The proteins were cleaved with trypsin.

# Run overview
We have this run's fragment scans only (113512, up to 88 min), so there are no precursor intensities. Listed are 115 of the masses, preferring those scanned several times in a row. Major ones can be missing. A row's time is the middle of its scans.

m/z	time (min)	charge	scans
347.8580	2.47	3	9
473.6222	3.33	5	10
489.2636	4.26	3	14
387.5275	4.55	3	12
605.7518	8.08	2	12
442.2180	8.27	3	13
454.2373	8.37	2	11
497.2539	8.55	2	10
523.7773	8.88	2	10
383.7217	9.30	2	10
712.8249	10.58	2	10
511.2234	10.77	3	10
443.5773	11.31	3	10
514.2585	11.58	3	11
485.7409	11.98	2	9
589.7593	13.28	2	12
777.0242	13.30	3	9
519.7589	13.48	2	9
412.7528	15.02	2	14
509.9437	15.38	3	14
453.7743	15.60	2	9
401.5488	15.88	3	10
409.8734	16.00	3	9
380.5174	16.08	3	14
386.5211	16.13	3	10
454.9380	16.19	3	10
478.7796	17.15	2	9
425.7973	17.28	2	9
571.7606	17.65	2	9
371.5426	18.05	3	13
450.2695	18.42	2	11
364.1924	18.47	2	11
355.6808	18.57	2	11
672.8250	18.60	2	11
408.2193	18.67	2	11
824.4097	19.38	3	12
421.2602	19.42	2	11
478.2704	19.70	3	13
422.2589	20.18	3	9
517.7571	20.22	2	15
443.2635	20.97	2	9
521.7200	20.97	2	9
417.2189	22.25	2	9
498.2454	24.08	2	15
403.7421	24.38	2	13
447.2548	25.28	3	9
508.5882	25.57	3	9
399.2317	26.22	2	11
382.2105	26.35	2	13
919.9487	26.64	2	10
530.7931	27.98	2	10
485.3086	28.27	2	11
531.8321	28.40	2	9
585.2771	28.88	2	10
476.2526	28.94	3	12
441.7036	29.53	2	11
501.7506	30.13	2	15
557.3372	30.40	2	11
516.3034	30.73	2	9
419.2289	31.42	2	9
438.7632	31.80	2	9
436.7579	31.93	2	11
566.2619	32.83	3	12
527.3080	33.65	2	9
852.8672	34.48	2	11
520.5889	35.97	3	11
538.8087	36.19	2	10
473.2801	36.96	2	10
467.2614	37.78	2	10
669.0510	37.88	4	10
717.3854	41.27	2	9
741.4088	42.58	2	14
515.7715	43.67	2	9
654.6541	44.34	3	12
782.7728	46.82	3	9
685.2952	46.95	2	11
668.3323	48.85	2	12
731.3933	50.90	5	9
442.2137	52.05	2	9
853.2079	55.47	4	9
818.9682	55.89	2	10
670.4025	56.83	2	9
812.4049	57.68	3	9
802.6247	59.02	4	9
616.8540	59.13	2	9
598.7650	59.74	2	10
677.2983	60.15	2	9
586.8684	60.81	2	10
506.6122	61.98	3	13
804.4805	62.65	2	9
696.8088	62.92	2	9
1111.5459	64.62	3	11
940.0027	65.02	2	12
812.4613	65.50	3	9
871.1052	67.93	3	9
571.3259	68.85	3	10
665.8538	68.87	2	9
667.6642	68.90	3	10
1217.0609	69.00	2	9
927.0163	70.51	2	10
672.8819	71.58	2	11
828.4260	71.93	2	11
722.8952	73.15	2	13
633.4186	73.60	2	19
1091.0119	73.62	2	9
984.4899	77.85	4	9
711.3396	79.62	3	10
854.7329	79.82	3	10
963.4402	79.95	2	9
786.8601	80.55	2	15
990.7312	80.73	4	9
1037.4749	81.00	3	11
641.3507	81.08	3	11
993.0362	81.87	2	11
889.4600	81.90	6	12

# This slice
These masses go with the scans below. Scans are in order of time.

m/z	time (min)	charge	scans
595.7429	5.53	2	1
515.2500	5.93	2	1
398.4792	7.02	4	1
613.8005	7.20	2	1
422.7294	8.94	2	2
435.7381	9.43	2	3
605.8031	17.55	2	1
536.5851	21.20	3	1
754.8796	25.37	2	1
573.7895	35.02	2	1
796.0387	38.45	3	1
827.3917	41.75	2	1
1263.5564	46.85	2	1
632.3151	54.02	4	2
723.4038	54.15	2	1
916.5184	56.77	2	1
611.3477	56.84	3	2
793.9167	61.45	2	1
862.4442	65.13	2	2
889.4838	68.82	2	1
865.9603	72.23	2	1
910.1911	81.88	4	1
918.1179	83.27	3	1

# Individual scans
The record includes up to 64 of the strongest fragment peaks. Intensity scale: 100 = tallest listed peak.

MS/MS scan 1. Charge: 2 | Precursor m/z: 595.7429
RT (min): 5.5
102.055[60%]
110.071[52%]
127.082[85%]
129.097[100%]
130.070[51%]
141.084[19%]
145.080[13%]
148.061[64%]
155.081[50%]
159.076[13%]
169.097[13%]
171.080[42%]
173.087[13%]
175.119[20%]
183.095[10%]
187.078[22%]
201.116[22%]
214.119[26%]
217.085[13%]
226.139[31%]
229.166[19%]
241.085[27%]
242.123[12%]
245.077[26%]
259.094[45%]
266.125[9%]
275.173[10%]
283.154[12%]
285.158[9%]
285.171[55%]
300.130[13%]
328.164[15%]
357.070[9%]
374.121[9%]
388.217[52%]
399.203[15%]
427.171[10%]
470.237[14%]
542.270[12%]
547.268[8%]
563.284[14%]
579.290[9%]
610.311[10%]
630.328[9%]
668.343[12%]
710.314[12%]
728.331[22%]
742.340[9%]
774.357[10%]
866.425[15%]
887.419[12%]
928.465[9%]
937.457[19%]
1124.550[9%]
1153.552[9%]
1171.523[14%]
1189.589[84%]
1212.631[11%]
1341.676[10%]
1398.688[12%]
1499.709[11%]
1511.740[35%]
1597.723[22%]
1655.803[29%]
Plausible peptides:
#1 AAAAGGAEEADEE: 90%
Assigned peaks:
102.055  imm E
148.061  y1
214.119  b3
259.094  y2-H2O
285.158  b4
374.121  y3-H2O
399.203  b6
470.237  b7
710.314  b9-H2O
728.331  b9

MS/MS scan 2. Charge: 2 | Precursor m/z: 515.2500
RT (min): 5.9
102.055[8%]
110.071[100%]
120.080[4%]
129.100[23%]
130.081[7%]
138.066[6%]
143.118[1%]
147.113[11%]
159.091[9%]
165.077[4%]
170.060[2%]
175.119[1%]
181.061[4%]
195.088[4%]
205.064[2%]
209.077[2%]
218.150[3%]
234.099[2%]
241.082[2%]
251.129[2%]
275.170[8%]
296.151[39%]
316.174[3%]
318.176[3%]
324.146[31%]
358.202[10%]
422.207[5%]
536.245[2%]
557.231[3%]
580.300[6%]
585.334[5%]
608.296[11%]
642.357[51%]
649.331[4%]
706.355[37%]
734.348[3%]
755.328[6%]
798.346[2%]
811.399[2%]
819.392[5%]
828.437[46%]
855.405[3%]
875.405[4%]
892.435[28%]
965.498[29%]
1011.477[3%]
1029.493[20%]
Plausible peptides:
#1 HWGGGIM(+15.99)GAK: 99%
Assigned peaks:
110.071  imm H
147.113  y1
159.091  imm W
205.064  M(+15.99)G internal
218.150  y2
275.170  y3
296.151  a2
324.146  b2
422.207  y4
580.300  a6
585.334  y7-CH4SO
608.296  b6
642.357  y8-CH4SO
649.331  y7
706.355  y8
755.328  b7
819.392  b9-CH4SO
828.437  y9-CH4SO
875.405  y9-NH3
892.435  y9
1029.493  precursor

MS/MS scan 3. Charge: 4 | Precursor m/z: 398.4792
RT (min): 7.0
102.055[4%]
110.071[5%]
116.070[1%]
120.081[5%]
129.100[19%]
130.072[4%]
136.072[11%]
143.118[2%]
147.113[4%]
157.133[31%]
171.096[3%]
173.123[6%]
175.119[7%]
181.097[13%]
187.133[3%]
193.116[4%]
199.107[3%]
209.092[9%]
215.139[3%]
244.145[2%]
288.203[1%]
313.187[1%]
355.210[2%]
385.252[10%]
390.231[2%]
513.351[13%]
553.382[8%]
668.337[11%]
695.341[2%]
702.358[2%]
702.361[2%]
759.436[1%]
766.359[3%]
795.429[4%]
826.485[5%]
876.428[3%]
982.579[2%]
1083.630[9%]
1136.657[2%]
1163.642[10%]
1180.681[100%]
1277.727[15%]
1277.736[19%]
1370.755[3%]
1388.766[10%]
Plausible peptides:
#1 AIEPPTRPTDKPLR: 99%
Assigned peaks:
102.055  imm E
157.133  a2
175.119  y1
181.097  PT-H2O internal
199.107  PT internal
288.203  y2
355.210  PTR internal
385.252  y3
513.351  y4
668.337  PTRPTD internal
826.485  y7
982.579  y8
1083.630  y9
1163.642  y10-NH3
1180.681  y10
1277.736  y11
1388.766  y12-H2O

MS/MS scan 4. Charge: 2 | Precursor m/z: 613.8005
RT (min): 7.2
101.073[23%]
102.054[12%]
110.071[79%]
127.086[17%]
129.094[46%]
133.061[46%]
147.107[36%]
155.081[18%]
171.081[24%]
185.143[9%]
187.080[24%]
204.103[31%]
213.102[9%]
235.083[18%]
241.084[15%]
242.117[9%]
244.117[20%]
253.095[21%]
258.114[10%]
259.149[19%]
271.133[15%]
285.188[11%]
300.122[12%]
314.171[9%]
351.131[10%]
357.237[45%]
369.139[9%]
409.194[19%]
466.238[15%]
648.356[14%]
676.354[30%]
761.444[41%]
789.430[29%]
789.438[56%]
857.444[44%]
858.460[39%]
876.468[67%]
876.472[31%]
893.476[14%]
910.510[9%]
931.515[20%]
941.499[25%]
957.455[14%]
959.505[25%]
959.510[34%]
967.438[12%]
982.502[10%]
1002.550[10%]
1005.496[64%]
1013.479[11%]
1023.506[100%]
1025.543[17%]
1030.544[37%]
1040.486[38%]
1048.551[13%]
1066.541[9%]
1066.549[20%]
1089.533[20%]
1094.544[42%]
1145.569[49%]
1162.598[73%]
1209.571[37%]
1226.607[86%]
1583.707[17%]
Plausible peptides:
#1 HDRPGLLSM(+15.99)AN: 99%
Assigned peaks:
110.071  imm H
133.061  y1
235.083  b2-H2O
253.095  b2
351.131  y3
409.194  b3
648.356  a6
676.354  b6
761.444  a7
789.438  b7
858.460  b8-H2O
876.468  b8
910.510  y9-CH4SO
959.510  b9-CH4SO
1005.496  b9-H2O
1023.506  b9
1025.543  y10-CH4SO
1030.544  b10-CH4SO
1066.549  a10
1089.533  y10
1094.544  b10

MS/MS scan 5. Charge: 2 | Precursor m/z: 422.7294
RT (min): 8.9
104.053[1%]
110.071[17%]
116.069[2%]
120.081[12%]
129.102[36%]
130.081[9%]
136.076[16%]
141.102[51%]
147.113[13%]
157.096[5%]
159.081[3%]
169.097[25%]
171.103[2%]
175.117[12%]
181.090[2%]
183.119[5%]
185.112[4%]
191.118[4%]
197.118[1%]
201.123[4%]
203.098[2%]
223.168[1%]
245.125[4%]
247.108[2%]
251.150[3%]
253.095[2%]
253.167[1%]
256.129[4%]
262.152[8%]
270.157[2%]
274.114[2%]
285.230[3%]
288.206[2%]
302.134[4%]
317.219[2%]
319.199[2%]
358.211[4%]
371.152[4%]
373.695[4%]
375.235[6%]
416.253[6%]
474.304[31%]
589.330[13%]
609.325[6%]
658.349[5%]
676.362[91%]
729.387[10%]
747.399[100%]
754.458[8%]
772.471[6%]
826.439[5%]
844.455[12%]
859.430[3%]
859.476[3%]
Plausible peptides:
#1 PASDVLSR: 99%
Assigned peaks:
141.102  a2
169.097  b2
175.117  y1
201.123  LS internal
245.125  y2-NH3
256.129  b3
262.152  y2
302.134  SDV internal
358.211  y3-NH3
371.152  b4
375.235  y3
474.304  y4
589.330  y5
658.349  y6-H2O
676.362  y6
729.387  y7-H2O
747.399  y7
844.455  precursor

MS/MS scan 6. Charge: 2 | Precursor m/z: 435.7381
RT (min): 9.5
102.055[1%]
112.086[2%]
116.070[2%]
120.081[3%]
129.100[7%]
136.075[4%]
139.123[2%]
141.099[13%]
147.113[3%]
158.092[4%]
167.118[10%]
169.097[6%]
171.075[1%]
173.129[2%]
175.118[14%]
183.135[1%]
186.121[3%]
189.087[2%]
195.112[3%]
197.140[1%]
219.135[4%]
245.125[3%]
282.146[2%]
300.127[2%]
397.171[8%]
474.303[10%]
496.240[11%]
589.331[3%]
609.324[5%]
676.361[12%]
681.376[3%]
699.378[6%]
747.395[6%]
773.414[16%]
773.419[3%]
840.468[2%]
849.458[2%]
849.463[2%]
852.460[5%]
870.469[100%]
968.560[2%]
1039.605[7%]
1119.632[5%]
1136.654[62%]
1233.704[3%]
Relative to scan 5, this peptide measures about 26.02 Da heavier. Recurring here: that scan's y1, y4, y5, y6 and y7. Shifted by that mass: that scan's b2 to 195.112, b3 to 282.146, b4 to 397.171.
Plausible peptides:
#1 (+26.02)-PASDVLSR: 85%
#2 something unlisted: 15%
Assigned peaks:
112.086  imm R-NH3
158.092  y1-NH3
167.118  a2
175.118  y1
195.112  b2
245.125  y2-NH3
282.146  b3
397.171  b4
474.303  y4
496.240  b5
589.331  y5
609.324  b6
676.361  y6
747.395  y7
870.469  precursor

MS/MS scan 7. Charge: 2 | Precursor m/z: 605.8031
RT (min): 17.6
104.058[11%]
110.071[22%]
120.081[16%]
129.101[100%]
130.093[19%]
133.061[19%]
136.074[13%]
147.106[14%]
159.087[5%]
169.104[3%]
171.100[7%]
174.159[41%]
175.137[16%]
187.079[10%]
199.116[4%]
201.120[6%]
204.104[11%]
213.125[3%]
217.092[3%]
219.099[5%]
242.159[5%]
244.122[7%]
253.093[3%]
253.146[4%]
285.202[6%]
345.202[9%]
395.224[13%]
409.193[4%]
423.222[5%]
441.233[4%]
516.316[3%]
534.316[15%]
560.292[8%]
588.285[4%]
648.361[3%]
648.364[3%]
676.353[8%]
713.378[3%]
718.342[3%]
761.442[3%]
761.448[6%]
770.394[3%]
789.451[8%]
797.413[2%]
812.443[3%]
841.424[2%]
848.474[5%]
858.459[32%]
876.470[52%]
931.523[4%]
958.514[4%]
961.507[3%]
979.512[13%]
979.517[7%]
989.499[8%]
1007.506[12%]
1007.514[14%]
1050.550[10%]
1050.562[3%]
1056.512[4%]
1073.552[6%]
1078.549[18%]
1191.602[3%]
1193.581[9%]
Compared with scan 4, this peptide measures about 15.99 Da lighter. Shared peaks include scan 4's b2, b3, b6, b8 and y1. Shifted by that mass: that scan's b9 to 1007.506, b10 to 1078.549, y10 to 1073.552.
Plausible peptides:
#1 HDRPGLLSMAN: 99%
Assigned peaks:
110.071  imm H
133.061  y1
253.093  b2
395.224  b7++
409.193  b3
648.361  a6
676.353  b6
848.474  a8
858.459  b8-H2O
876.470  b8
958.514  y9
979.517  a9
989.499  b9-H2O
1007.506  b9
1050.550  a10
1056.512  y10-NH3
1073.552  y10
1078.549  b10

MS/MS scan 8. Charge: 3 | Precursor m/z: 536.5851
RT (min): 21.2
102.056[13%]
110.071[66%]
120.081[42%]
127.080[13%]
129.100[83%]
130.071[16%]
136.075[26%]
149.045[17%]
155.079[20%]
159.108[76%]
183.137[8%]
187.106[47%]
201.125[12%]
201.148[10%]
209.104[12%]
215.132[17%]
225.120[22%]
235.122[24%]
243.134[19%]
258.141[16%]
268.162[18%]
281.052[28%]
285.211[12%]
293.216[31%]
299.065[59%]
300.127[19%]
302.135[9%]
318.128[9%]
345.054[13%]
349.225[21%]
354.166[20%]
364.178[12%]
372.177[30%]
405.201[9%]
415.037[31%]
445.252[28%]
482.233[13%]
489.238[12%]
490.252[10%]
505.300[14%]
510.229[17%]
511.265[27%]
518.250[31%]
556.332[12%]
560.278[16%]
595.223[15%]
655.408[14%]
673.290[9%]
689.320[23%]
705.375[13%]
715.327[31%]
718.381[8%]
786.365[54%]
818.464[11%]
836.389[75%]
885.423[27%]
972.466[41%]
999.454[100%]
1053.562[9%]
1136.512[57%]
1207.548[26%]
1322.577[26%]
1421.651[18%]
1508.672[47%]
Plausible peptides:
#1 VSVDAHYFEDGNVR: 99%
Assigned peaks:
102.056  imm E
110.071  imm H
120.081  imm F
136.075  imm Y
187.106  b2
268.162  b3-H2O
302.135  SVD internal
445.252  y4
560.278  y5
689.320  y6
836.389  y7
999.454  y8
1136.512  y9
1207.548  y10
1322.577  y11
1421.651  y12
1508.672  y13
Further peaks fit a co-eluting peptide: VSVAFYEEK, charge 2, m/z 536.27; its peaks: y3 405.201, y5 715.327, y6 786.365, y8 972.466

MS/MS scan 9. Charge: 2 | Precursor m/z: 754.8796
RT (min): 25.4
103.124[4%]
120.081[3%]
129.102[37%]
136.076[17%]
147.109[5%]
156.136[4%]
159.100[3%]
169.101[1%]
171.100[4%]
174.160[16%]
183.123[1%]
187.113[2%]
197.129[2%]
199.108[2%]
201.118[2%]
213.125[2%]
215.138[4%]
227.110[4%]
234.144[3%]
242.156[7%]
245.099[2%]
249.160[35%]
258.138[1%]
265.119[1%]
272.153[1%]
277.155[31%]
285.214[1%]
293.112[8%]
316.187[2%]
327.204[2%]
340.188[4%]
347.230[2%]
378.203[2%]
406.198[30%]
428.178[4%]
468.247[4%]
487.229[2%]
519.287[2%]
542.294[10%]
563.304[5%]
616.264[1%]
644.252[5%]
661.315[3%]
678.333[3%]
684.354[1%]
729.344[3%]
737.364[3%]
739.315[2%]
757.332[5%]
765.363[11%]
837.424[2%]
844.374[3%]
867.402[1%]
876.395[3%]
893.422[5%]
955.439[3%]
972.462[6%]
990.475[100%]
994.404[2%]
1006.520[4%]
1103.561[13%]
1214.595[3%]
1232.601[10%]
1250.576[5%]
Plausible peptides:
#1 LYELPQSDSELSK: 99%
Assigned peaks:
129.102  y1-H2O
136.076  imm Y
234.144  y2
249.160  a2
265.119  YE-CO internal
277.155  b2
293.112  YE internal
340.188  ELP internal
347.230  y3
378.203  a3
406.198  b3
428.178  PQSD internal
468.247  ELPQ internal
487.229  y9-NH3++
519.287  b4
563.304  y5
644.252  PQSDSE internal
678.333  y6
765.363  y7
876.395  y8-NH3
893.422  y8
972.462  y9-H2O
990.475  y9
1103.561  y10
1214.595  y11-H2O
1232.601  y11

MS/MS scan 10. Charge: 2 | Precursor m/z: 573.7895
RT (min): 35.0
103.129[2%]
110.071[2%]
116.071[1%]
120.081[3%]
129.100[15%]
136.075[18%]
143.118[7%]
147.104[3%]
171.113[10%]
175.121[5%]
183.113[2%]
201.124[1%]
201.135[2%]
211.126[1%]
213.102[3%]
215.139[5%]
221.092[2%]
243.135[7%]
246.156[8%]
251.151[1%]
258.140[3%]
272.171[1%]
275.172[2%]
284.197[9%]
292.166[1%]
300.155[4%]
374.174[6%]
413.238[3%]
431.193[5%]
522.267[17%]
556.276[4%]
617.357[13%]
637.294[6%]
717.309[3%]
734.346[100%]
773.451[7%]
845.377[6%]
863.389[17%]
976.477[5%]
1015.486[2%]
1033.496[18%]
Plausible peptides:
#1 LGLEPDFEAR: 90%
Assigned peaks:
120.081  imm F
143.118  a2
171.113  b2
175.121  y1
215.139  LE-CO internal
243.135  LE internal
246.156  y2
284.197  b3
300.155  GLE internal
413.238  b4
522.267  y4
637.294  y5
734.346  y6
845.377  y7-H2O
863.389  y7
976.477  y8
1015.486  y9-H2O
1033.496  y9

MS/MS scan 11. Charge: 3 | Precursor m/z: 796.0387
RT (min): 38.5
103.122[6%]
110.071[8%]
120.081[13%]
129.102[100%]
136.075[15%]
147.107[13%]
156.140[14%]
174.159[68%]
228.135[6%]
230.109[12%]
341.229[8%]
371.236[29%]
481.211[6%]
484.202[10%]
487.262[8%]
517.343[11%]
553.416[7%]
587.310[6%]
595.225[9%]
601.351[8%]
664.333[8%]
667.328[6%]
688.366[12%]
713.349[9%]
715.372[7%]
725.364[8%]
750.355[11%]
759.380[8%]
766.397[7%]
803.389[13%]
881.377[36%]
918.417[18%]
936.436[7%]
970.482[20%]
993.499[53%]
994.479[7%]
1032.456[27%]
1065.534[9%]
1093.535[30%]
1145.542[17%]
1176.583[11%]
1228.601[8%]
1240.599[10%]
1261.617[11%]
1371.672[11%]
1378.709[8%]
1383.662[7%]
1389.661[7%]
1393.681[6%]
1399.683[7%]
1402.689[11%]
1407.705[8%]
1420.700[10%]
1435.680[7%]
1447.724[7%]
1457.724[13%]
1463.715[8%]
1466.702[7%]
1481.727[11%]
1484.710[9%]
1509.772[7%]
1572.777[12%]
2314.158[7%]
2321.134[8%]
Plausible peptides:
#1 YGYRPEDIVM(+15.99)LNDDTTDPVR as its M+1 isotope: 99%
Assigned peaks:
136.075  imm Y
371.236  y3
587.310  y5
688.366  y6
803.389  y7
881.377  b7
918.417  y8
994.479  b8
1032.456  y9
1065.534  a9
1093.535  b9
1145.542  y10

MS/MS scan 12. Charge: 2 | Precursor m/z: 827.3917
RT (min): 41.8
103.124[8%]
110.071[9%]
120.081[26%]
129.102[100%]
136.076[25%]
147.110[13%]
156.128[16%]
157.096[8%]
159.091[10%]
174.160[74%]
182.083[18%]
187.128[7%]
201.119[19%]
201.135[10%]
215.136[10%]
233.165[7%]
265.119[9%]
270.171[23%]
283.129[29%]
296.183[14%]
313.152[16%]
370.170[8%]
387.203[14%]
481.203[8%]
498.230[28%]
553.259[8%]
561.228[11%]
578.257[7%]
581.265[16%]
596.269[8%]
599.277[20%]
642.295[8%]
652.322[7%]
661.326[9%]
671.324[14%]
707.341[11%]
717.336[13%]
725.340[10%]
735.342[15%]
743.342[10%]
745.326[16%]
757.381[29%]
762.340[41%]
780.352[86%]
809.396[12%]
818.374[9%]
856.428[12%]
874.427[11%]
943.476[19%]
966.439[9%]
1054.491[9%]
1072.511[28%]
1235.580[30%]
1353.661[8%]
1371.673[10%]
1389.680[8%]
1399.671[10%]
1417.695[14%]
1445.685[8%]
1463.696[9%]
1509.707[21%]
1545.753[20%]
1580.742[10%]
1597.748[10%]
Plausible peptides:
#1 VTITESGWPSQGQTY: 90%
Assigned peaks:
136.076  imm Y
159.091  imm W
182.083  y1
201.119  b2
265.119  y2-H2O
283.129  y2
313.152  PSQ internal
370.170  PSQG internal
498.230  PSQGQ internal
578.257  y5-H2O
596.269  y5
599.277  PSQGQT internal
762.340  y7-H2O
780.352  y7
818.374  precursor-H2O++
856.428  b8-H2O
874.427  b8
966.439  y8
1353.661  b13-H2O
1371.673  b13

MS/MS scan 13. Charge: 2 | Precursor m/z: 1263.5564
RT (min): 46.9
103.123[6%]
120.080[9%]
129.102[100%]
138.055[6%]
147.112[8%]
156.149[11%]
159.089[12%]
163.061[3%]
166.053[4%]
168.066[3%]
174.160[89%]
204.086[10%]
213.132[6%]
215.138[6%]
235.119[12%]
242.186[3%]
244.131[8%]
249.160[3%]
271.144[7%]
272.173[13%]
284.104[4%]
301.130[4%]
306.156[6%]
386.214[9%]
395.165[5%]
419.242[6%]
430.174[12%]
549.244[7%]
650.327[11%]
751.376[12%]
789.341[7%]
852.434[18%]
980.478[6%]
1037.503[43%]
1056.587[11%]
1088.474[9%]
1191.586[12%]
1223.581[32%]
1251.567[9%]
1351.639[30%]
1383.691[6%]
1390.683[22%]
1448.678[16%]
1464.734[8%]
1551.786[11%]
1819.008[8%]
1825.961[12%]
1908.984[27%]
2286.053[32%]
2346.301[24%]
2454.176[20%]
Plausible peptides:
#1 WNEWENDSIQWGQTTTYNPR as its M+1 isotope: 70%
#2 WNEWEN(+0.98)DSIQWGQTTTYNPR: 30%
Assigned peaks, assuming the first:
272.173  y2
284.104  b2-NH3
301.130  b2
386.214  y3
430.174  b3
650.327  y5
751.376  y6
980.478  y8
1037.503  y9
1223.581  y10
1351.639  y11
1464.734  y12

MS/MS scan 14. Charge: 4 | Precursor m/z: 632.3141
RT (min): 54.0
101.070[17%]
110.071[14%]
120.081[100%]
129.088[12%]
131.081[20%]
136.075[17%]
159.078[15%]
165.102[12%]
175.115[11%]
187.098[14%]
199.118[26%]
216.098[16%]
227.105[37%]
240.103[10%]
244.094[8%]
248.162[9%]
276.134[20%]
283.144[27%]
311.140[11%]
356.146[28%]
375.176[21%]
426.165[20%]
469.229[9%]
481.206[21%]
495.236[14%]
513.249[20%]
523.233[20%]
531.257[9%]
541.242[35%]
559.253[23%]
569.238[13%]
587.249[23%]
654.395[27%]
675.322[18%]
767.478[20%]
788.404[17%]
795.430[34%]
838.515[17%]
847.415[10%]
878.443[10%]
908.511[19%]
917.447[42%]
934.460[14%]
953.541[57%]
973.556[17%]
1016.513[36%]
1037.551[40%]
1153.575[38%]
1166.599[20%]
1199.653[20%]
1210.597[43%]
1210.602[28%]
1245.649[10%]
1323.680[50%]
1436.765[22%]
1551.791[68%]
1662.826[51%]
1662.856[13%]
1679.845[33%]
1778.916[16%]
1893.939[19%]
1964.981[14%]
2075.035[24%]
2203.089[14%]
Plausible peptides:
#1 SAFQQADVQDIIGHVELSEHFR: 99%
Assigned peaks:
101.070  imm Q
110.071  imm H
120.081  imm F
131.081  a2
159.078  b2
216.098  QD-CO internal
244.094  QD internal
276.134  FQ internal
675.322  y5
788.404  y6
917.447  y7
1016.513  y8
1153.575  y9
1210.597  y10
1323.680  y11
1436.765  y12
1551.791  y13
1662.826  y14-NH3
1679.845  y14
1778.916  y15
1893.939  y16
1964.981  y17
2075.035  y18-H2O
2203.089  y19-H2O

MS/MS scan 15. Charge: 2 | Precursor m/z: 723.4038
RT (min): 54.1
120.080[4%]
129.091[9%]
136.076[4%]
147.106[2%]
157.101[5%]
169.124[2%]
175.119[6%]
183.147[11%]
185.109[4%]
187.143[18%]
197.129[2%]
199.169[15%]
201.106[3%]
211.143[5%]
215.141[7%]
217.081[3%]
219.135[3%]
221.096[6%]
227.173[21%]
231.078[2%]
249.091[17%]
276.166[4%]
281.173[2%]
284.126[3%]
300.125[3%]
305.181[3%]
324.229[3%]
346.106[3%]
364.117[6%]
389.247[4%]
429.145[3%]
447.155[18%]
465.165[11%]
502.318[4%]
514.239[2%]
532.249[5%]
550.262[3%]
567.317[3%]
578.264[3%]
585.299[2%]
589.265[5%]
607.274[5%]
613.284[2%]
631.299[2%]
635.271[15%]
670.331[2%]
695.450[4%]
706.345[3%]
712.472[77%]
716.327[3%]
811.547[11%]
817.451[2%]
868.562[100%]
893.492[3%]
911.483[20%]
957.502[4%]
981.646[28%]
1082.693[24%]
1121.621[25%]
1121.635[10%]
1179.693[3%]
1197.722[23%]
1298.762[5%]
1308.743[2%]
Plausible peptides:
#1 M(+15.99)TDTIGVPILLTR: 99%
Assigned peaks:
175.119  y1
183.147  PI-CO internal
187.143  TI-CO internal
197.129  VP internal
211.143  PI internal
215.141  TI internal
217.081  TD internal
221.096  a2
227.173  IL internal
231.078  b2-H2O
249.091  b2
276.166  y2
324.229  PIL internal
346.106  b3-H2O
364.117  b3
389.247  y3
447.155  b4-H2O
465.165  b4
607.274  a6
635.271  b6
695.450  y6-NH3
712.472  y6
716.327  b7-H2O
811.547  y7
868.562  y8
981.646  y9
1082.693  y10
1197.722  y11
1298.762  y12

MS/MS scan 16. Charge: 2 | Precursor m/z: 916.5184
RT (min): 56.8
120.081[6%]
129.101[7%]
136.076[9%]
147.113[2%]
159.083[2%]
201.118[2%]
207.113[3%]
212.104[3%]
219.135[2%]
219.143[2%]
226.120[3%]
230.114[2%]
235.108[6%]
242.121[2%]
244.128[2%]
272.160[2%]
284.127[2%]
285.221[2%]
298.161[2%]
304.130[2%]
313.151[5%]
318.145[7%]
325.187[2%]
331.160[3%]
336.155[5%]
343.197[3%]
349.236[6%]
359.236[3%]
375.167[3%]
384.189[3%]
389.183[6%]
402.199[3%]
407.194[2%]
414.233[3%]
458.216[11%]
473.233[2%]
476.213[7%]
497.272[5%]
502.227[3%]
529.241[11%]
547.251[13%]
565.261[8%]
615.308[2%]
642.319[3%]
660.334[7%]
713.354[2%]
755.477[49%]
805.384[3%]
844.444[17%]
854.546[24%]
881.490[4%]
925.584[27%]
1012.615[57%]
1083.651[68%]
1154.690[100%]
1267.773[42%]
Plausible peptides:
#1 YATASAIAASAVPSLVLAR: 99%
Assigned peaks:
136.076  imm Y
207.113  a2
212.104  ASA-H2O internal
226.120  ATA-H2O internal
230.114  ASA internal
235.108  b2
244.128  ATA internal
272.160  SAI internal
318.145  b3-H2O
331.160  ATAS internal
336.155  b3
343.197  ASAI internal
359.236  y3
389.183  b4-H2O
407.194  b4
476.213  b5-H2O
547.251  b6-H2O
565.261  b6
660.334  b7-H2O
755.477  y7
854.546  y8
925.584  y9
1012.615  y10
1083.651  y11
1154.690  y12
1267.773  y13

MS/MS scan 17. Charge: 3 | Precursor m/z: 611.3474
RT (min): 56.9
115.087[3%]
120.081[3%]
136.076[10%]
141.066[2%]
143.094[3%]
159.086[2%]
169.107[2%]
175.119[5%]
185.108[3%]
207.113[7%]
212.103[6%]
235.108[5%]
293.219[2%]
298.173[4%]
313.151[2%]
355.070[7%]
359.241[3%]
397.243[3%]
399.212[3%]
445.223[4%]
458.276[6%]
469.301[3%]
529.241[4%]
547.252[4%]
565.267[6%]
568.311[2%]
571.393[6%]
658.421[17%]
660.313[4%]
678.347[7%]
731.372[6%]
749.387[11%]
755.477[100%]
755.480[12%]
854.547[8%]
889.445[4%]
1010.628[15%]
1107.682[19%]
The same neutral mass as scan 16, in a different charge state and at about the same time. Shared peaks include scan 16's b2, b6, y3, y7 and y8.
Plausible peptides:
#1 YATASAIAASAVPSLVLAR: 99%
Assigned peaks:
136.076  imm Y
175.119  y1
207.113  a2
235.108  b2
359.241  y3
397.243  VPSL internal
547.252  b6-H2O
565.267  b6
571.393  y5
658.421  y6
678.347  b7
731.372  b8-H2O
749.387  b8
755.477  y7
854.547  y8
889.445  b10-H2O

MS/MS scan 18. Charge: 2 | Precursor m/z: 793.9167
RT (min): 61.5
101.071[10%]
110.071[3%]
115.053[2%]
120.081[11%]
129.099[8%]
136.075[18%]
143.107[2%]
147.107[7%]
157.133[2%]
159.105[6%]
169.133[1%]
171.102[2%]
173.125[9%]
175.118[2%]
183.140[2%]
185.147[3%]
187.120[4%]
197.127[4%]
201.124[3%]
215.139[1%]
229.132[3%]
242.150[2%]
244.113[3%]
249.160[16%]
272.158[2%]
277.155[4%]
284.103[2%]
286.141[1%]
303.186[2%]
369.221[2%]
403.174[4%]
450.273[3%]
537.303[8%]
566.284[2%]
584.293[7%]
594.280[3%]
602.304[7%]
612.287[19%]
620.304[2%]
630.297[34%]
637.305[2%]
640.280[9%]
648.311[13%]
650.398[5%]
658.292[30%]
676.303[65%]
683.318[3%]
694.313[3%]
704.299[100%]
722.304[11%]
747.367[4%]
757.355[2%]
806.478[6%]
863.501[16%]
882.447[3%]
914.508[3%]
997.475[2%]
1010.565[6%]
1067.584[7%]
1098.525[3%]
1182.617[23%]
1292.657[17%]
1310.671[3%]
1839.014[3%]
Plausible peptides:
#1 YLENGFGGVLSFGVK: 99%
Assigned peaks:
120.081  imm F
136.075  imm Y
249.160  a2
277.155  b2
450.273  y4
537.303  y5
650.398  y6
806.478  y8
863.501  y9
1010.565  y10
1067.584  y11
1292.657  y13-H2O
1310.671  y13

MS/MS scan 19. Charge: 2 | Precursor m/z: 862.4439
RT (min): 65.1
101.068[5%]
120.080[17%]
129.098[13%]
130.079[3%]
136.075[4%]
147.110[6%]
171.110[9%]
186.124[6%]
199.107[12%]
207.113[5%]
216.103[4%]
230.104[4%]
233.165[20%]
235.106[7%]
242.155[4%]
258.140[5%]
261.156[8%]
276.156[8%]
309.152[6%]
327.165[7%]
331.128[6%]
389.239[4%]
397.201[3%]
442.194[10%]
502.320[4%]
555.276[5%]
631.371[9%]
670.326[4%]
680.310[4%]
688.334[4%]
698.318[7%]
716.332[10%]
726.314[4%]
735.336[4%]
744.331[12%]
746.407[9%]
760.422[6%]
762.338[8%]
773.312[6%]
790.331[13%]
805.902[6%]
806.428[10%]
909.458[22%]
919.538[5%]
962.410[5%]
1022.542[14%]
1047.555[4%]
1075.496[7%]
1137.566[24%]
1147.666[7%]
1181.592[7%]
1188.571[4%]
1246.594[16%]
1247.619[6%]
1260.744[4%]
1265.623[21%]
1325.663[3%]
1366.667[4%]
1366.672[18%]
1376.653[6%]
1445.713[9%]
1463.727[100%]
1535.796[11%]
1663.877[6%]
Plausible peptides:
#1 LFPTQDLYDELIEK: 99%
Assigned peaks:
120.080  imm F
136.075  imm Y
147.110  y1
199.107  PT internal
233.165  a2
261.156  b2
276.156  y2
327.165  PTQ internal
389.239  y3
442.194  PTQD internal
502.320  y4
555.276  PTQDL internal
631.371  y5
805.902  y13++
909.458  y7
1022.542  y8
1137.566  y9
1247.619  y10-H2O
1265.623  y10
1366.672  y11
1445.713  y12-H2O
1463.727  y12

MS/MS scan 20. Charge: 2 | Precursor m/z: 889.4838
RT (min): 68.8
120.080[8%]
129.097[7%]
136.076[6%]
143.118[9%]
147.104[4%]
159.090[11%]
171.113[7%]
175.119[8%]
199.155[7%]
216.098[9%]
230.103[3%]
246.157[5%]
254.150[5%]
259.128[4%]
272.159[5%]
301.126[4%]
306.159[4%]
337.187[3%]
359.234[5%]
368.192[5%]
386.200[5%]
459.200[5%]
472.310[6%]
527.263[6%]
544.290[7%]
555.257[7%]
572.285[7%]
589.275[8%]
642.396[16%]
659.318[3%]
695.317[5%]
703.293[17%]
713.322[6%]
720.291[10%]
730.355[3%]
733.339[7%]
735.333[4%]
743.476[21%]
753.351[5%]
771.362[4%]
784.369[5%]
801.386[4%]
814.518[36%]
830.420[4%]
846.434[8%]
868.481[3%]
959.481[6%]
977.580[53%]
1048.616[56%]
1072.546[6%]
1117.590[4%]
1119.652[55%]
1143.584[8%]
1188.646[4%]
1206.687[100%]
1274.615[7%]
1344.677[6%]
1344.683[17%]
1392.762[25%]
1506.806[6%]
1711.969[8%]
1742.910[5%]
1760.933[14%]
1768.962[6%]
Plausible peptides:
#1 GLTNWSAAYATGLLLAR: 50%
#2 GLTNWSAAYATGLLIAR: 50%
Assigned peaks, assuming the first:
136.076  imm Y
143.118  a2
159.090  imm W
171.113  b2
175.119  y1
216.098  TN internal
246.157  y2
254.150  b3-H2O
272.159  b3
359.234  y3
368.192  b4-H2O
386.200  b4
459.200  NWSA internal
544.290  a5
555.257  b5-NH3
572.285  b5
659.318  b6
713.322  b7-NH3
730.355  b7
743.476  y7
784.369  b8-NH3
801.386  b8
814.518  y8
977.580  y9
1048.616  y10
1119.652  y11
1206.687  y12
1392.762  y13
1506.806  y14

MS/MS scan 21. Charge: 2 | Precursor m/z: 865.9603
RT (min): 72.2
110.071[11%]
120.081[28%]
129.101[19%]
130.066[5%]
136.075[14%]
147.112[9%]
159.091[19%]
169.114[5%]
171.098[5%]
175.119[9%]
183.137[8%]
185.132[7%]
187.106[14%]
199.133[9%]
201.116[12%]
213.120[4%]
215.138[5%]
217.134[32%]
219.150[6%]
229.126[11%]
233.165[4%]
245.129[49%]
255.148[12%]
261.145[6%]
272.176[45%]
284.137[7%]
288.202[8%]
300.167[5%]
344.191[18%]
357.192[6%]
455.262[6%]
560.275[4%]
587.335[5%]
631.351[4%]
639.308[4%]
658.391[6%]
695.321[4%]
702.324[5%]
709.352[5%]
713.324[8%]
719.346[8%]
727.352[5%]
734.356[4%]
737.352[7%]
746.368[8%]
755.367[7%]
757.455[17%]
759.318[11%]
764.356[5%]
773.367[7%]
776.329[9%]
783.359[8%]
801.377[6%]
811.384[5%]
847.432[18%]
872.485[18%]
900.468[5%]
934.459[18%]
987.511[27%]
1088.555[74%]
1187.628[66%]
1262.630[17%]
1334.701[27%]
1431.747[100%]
Plausible peptides:
#1 WIPFVTDDVQLELR: 99%
Assigned peaks:
120.081  imm F
159.091  imm W
175.119  y1
217.134  PF-CO internal
245.129  PF internal
272.176  a2
288.202  y2
300.167  b2
560.275  PFVTD internal
658.391  y5
757.455  y6
872.485  y7
987.511  y8
1088.555  y9
1187.628  y10
1334.701  y11
1431.747  y12

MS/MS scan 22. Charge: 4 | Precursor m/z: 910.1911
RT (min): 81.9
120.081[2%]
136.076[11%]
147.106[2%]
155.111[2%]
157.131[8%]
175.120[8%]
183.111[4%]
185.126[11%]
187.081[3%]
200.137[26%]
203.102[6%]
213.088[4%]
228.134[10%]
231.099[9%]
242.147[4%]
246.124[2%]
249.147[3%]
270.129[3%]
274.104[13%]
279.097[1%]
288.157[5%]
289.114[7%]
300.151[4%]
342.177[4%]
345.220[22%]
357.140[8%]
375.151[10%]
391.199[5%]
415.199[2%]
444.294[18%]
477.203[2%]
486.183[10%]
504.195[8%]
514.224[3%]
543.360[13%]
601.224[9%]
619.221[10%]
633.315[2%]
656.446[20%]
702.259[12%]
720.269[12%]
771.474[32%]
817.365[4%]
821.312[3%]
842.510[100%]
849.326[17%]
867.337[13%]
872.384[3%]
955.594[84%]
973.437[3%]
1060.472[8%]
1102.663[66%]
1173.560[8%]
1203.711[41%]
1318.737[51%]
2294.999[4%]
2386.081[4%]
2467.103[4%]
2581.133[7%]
Plausible peptides:
#1 AAN(+0.98)DSFAANWGVMVSHRSGETEDTFIADLVVGLR as its M+1 isotope: 40%
#2 AANDSFAAN(+0.98)WGVMVSHRSGETEDTFIADLVVGLR as its M+1 isotope: 40%
#3 AANDSFAANWGVMVSHRSGETEDTFIADLVVGLR as its M+2 isotope: 10%
Assigned peaks, assuming the first:
120.081  imm F
175.120  y1
203.102  ET-CO internal
213.088  ET-H2O internal
231.099  ET internal
274.104  SGE internal
375.151  SGET internal
444.294  y4
543.360  y5
656.446  y6
771.474  y7
842.510  y8
955.594  y9
1102.663  y10
1203.711  y11
1318.737  y12

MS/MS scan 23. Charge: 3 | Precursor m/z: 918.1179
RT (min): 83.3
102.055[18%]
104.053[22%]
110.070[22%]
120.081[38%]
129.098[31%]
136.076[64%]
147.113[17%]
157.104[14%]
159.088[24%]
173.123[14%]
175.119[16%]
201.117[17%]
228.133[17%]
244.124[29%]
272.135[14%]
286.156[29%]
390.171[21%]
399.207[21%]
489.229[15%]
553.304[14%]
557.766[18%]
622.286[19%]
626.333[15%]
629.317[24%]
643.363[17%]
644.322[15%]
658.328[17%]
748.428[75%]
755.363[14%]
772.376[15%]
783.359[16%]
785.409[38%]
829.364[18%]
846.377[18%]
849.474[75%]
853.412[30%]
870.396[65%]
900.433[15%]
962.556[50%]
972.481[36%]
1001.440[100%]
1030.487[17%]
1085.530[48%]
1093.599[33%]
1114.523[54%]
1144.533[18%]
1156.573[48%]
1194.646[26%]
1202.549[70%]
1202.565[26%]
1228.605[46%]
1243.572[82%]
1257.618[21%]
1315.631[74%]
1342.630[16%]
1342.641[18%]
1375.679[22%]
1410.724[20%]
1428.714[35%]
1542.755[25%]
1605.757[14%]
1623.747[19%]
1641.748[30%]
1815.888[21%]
Plausible peptides:
#1 HFVLEEDMLEVDTTMLTPYEVLK: 99%
Assigned peaks:
102.055  imm E
104.053  imm M
110.070  imm H
120.081  imm F
136.076  imm Y
147.113  y1
557.766  b9++
622.286  b10++
626.333  b5
748.428  y6
755.363  b6
849.474  y7
870.396  b7
962.556  y8
1001.440  b8
1093.599  y9
1114.523  b9
1194.646  y10
1243.572  b10
1342.630  b11
1410.724  y12
1641.748  b14-H2O

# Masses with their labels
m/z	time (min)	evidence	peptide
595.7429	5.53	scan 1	AAAAGGAEEADEE
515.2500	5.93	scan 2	HWGGGIM(+15.99)GAK
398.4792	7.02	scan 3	AIEPPTRPTDKPLR
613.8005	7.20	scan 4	HDRPGLLSM(+15.99)AN
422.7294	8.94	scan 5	PASDVLSR
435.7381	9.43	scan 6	(+26.02)-PASDVLSR
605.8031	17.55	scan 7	HDRPGLLSMAN
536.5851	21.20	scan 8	VSVDAHYFEDGNVR
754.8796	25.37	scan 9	LYELPQSDSELSK
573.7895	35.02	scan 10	LGLEPDFEAR
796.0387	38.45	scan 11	YGYRPEDIVM(+15.99)LNDDTTDPVR as its M+1 isotope
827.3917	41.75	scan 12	VTITESGWPSQGQTY
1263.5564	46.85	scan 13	WNEWENDSIQWGQTTTYNPR as its M+1 isotope (uncertain)
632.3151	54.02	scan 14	SAFQQADVQDIIGHVELSEHFR
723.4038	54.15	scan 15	M(+15.99)TDTIGVPILLTR
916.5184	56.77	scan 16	YATASAIAASAVPSLVLAR
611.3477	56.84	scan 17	YATASAIAASAVPSLVLAR
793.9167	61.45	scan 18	YLENGFGGVLSFGVK
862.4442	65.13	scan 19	LFPTQDLYDELIEK
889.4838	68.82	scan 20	GLTNWSAAYATGLLLAR (I or L uncertain)
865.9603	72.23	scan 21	WIPFVTDDVQLELR
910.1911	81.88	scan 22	AAN(+0.98)DSFAANWGVMVSHRSGETEDTFIADLVVGLR as its M+1 isotope (uncertain)
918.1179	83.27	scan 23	HFVLEEDMLEVDTTMLTPYEVLK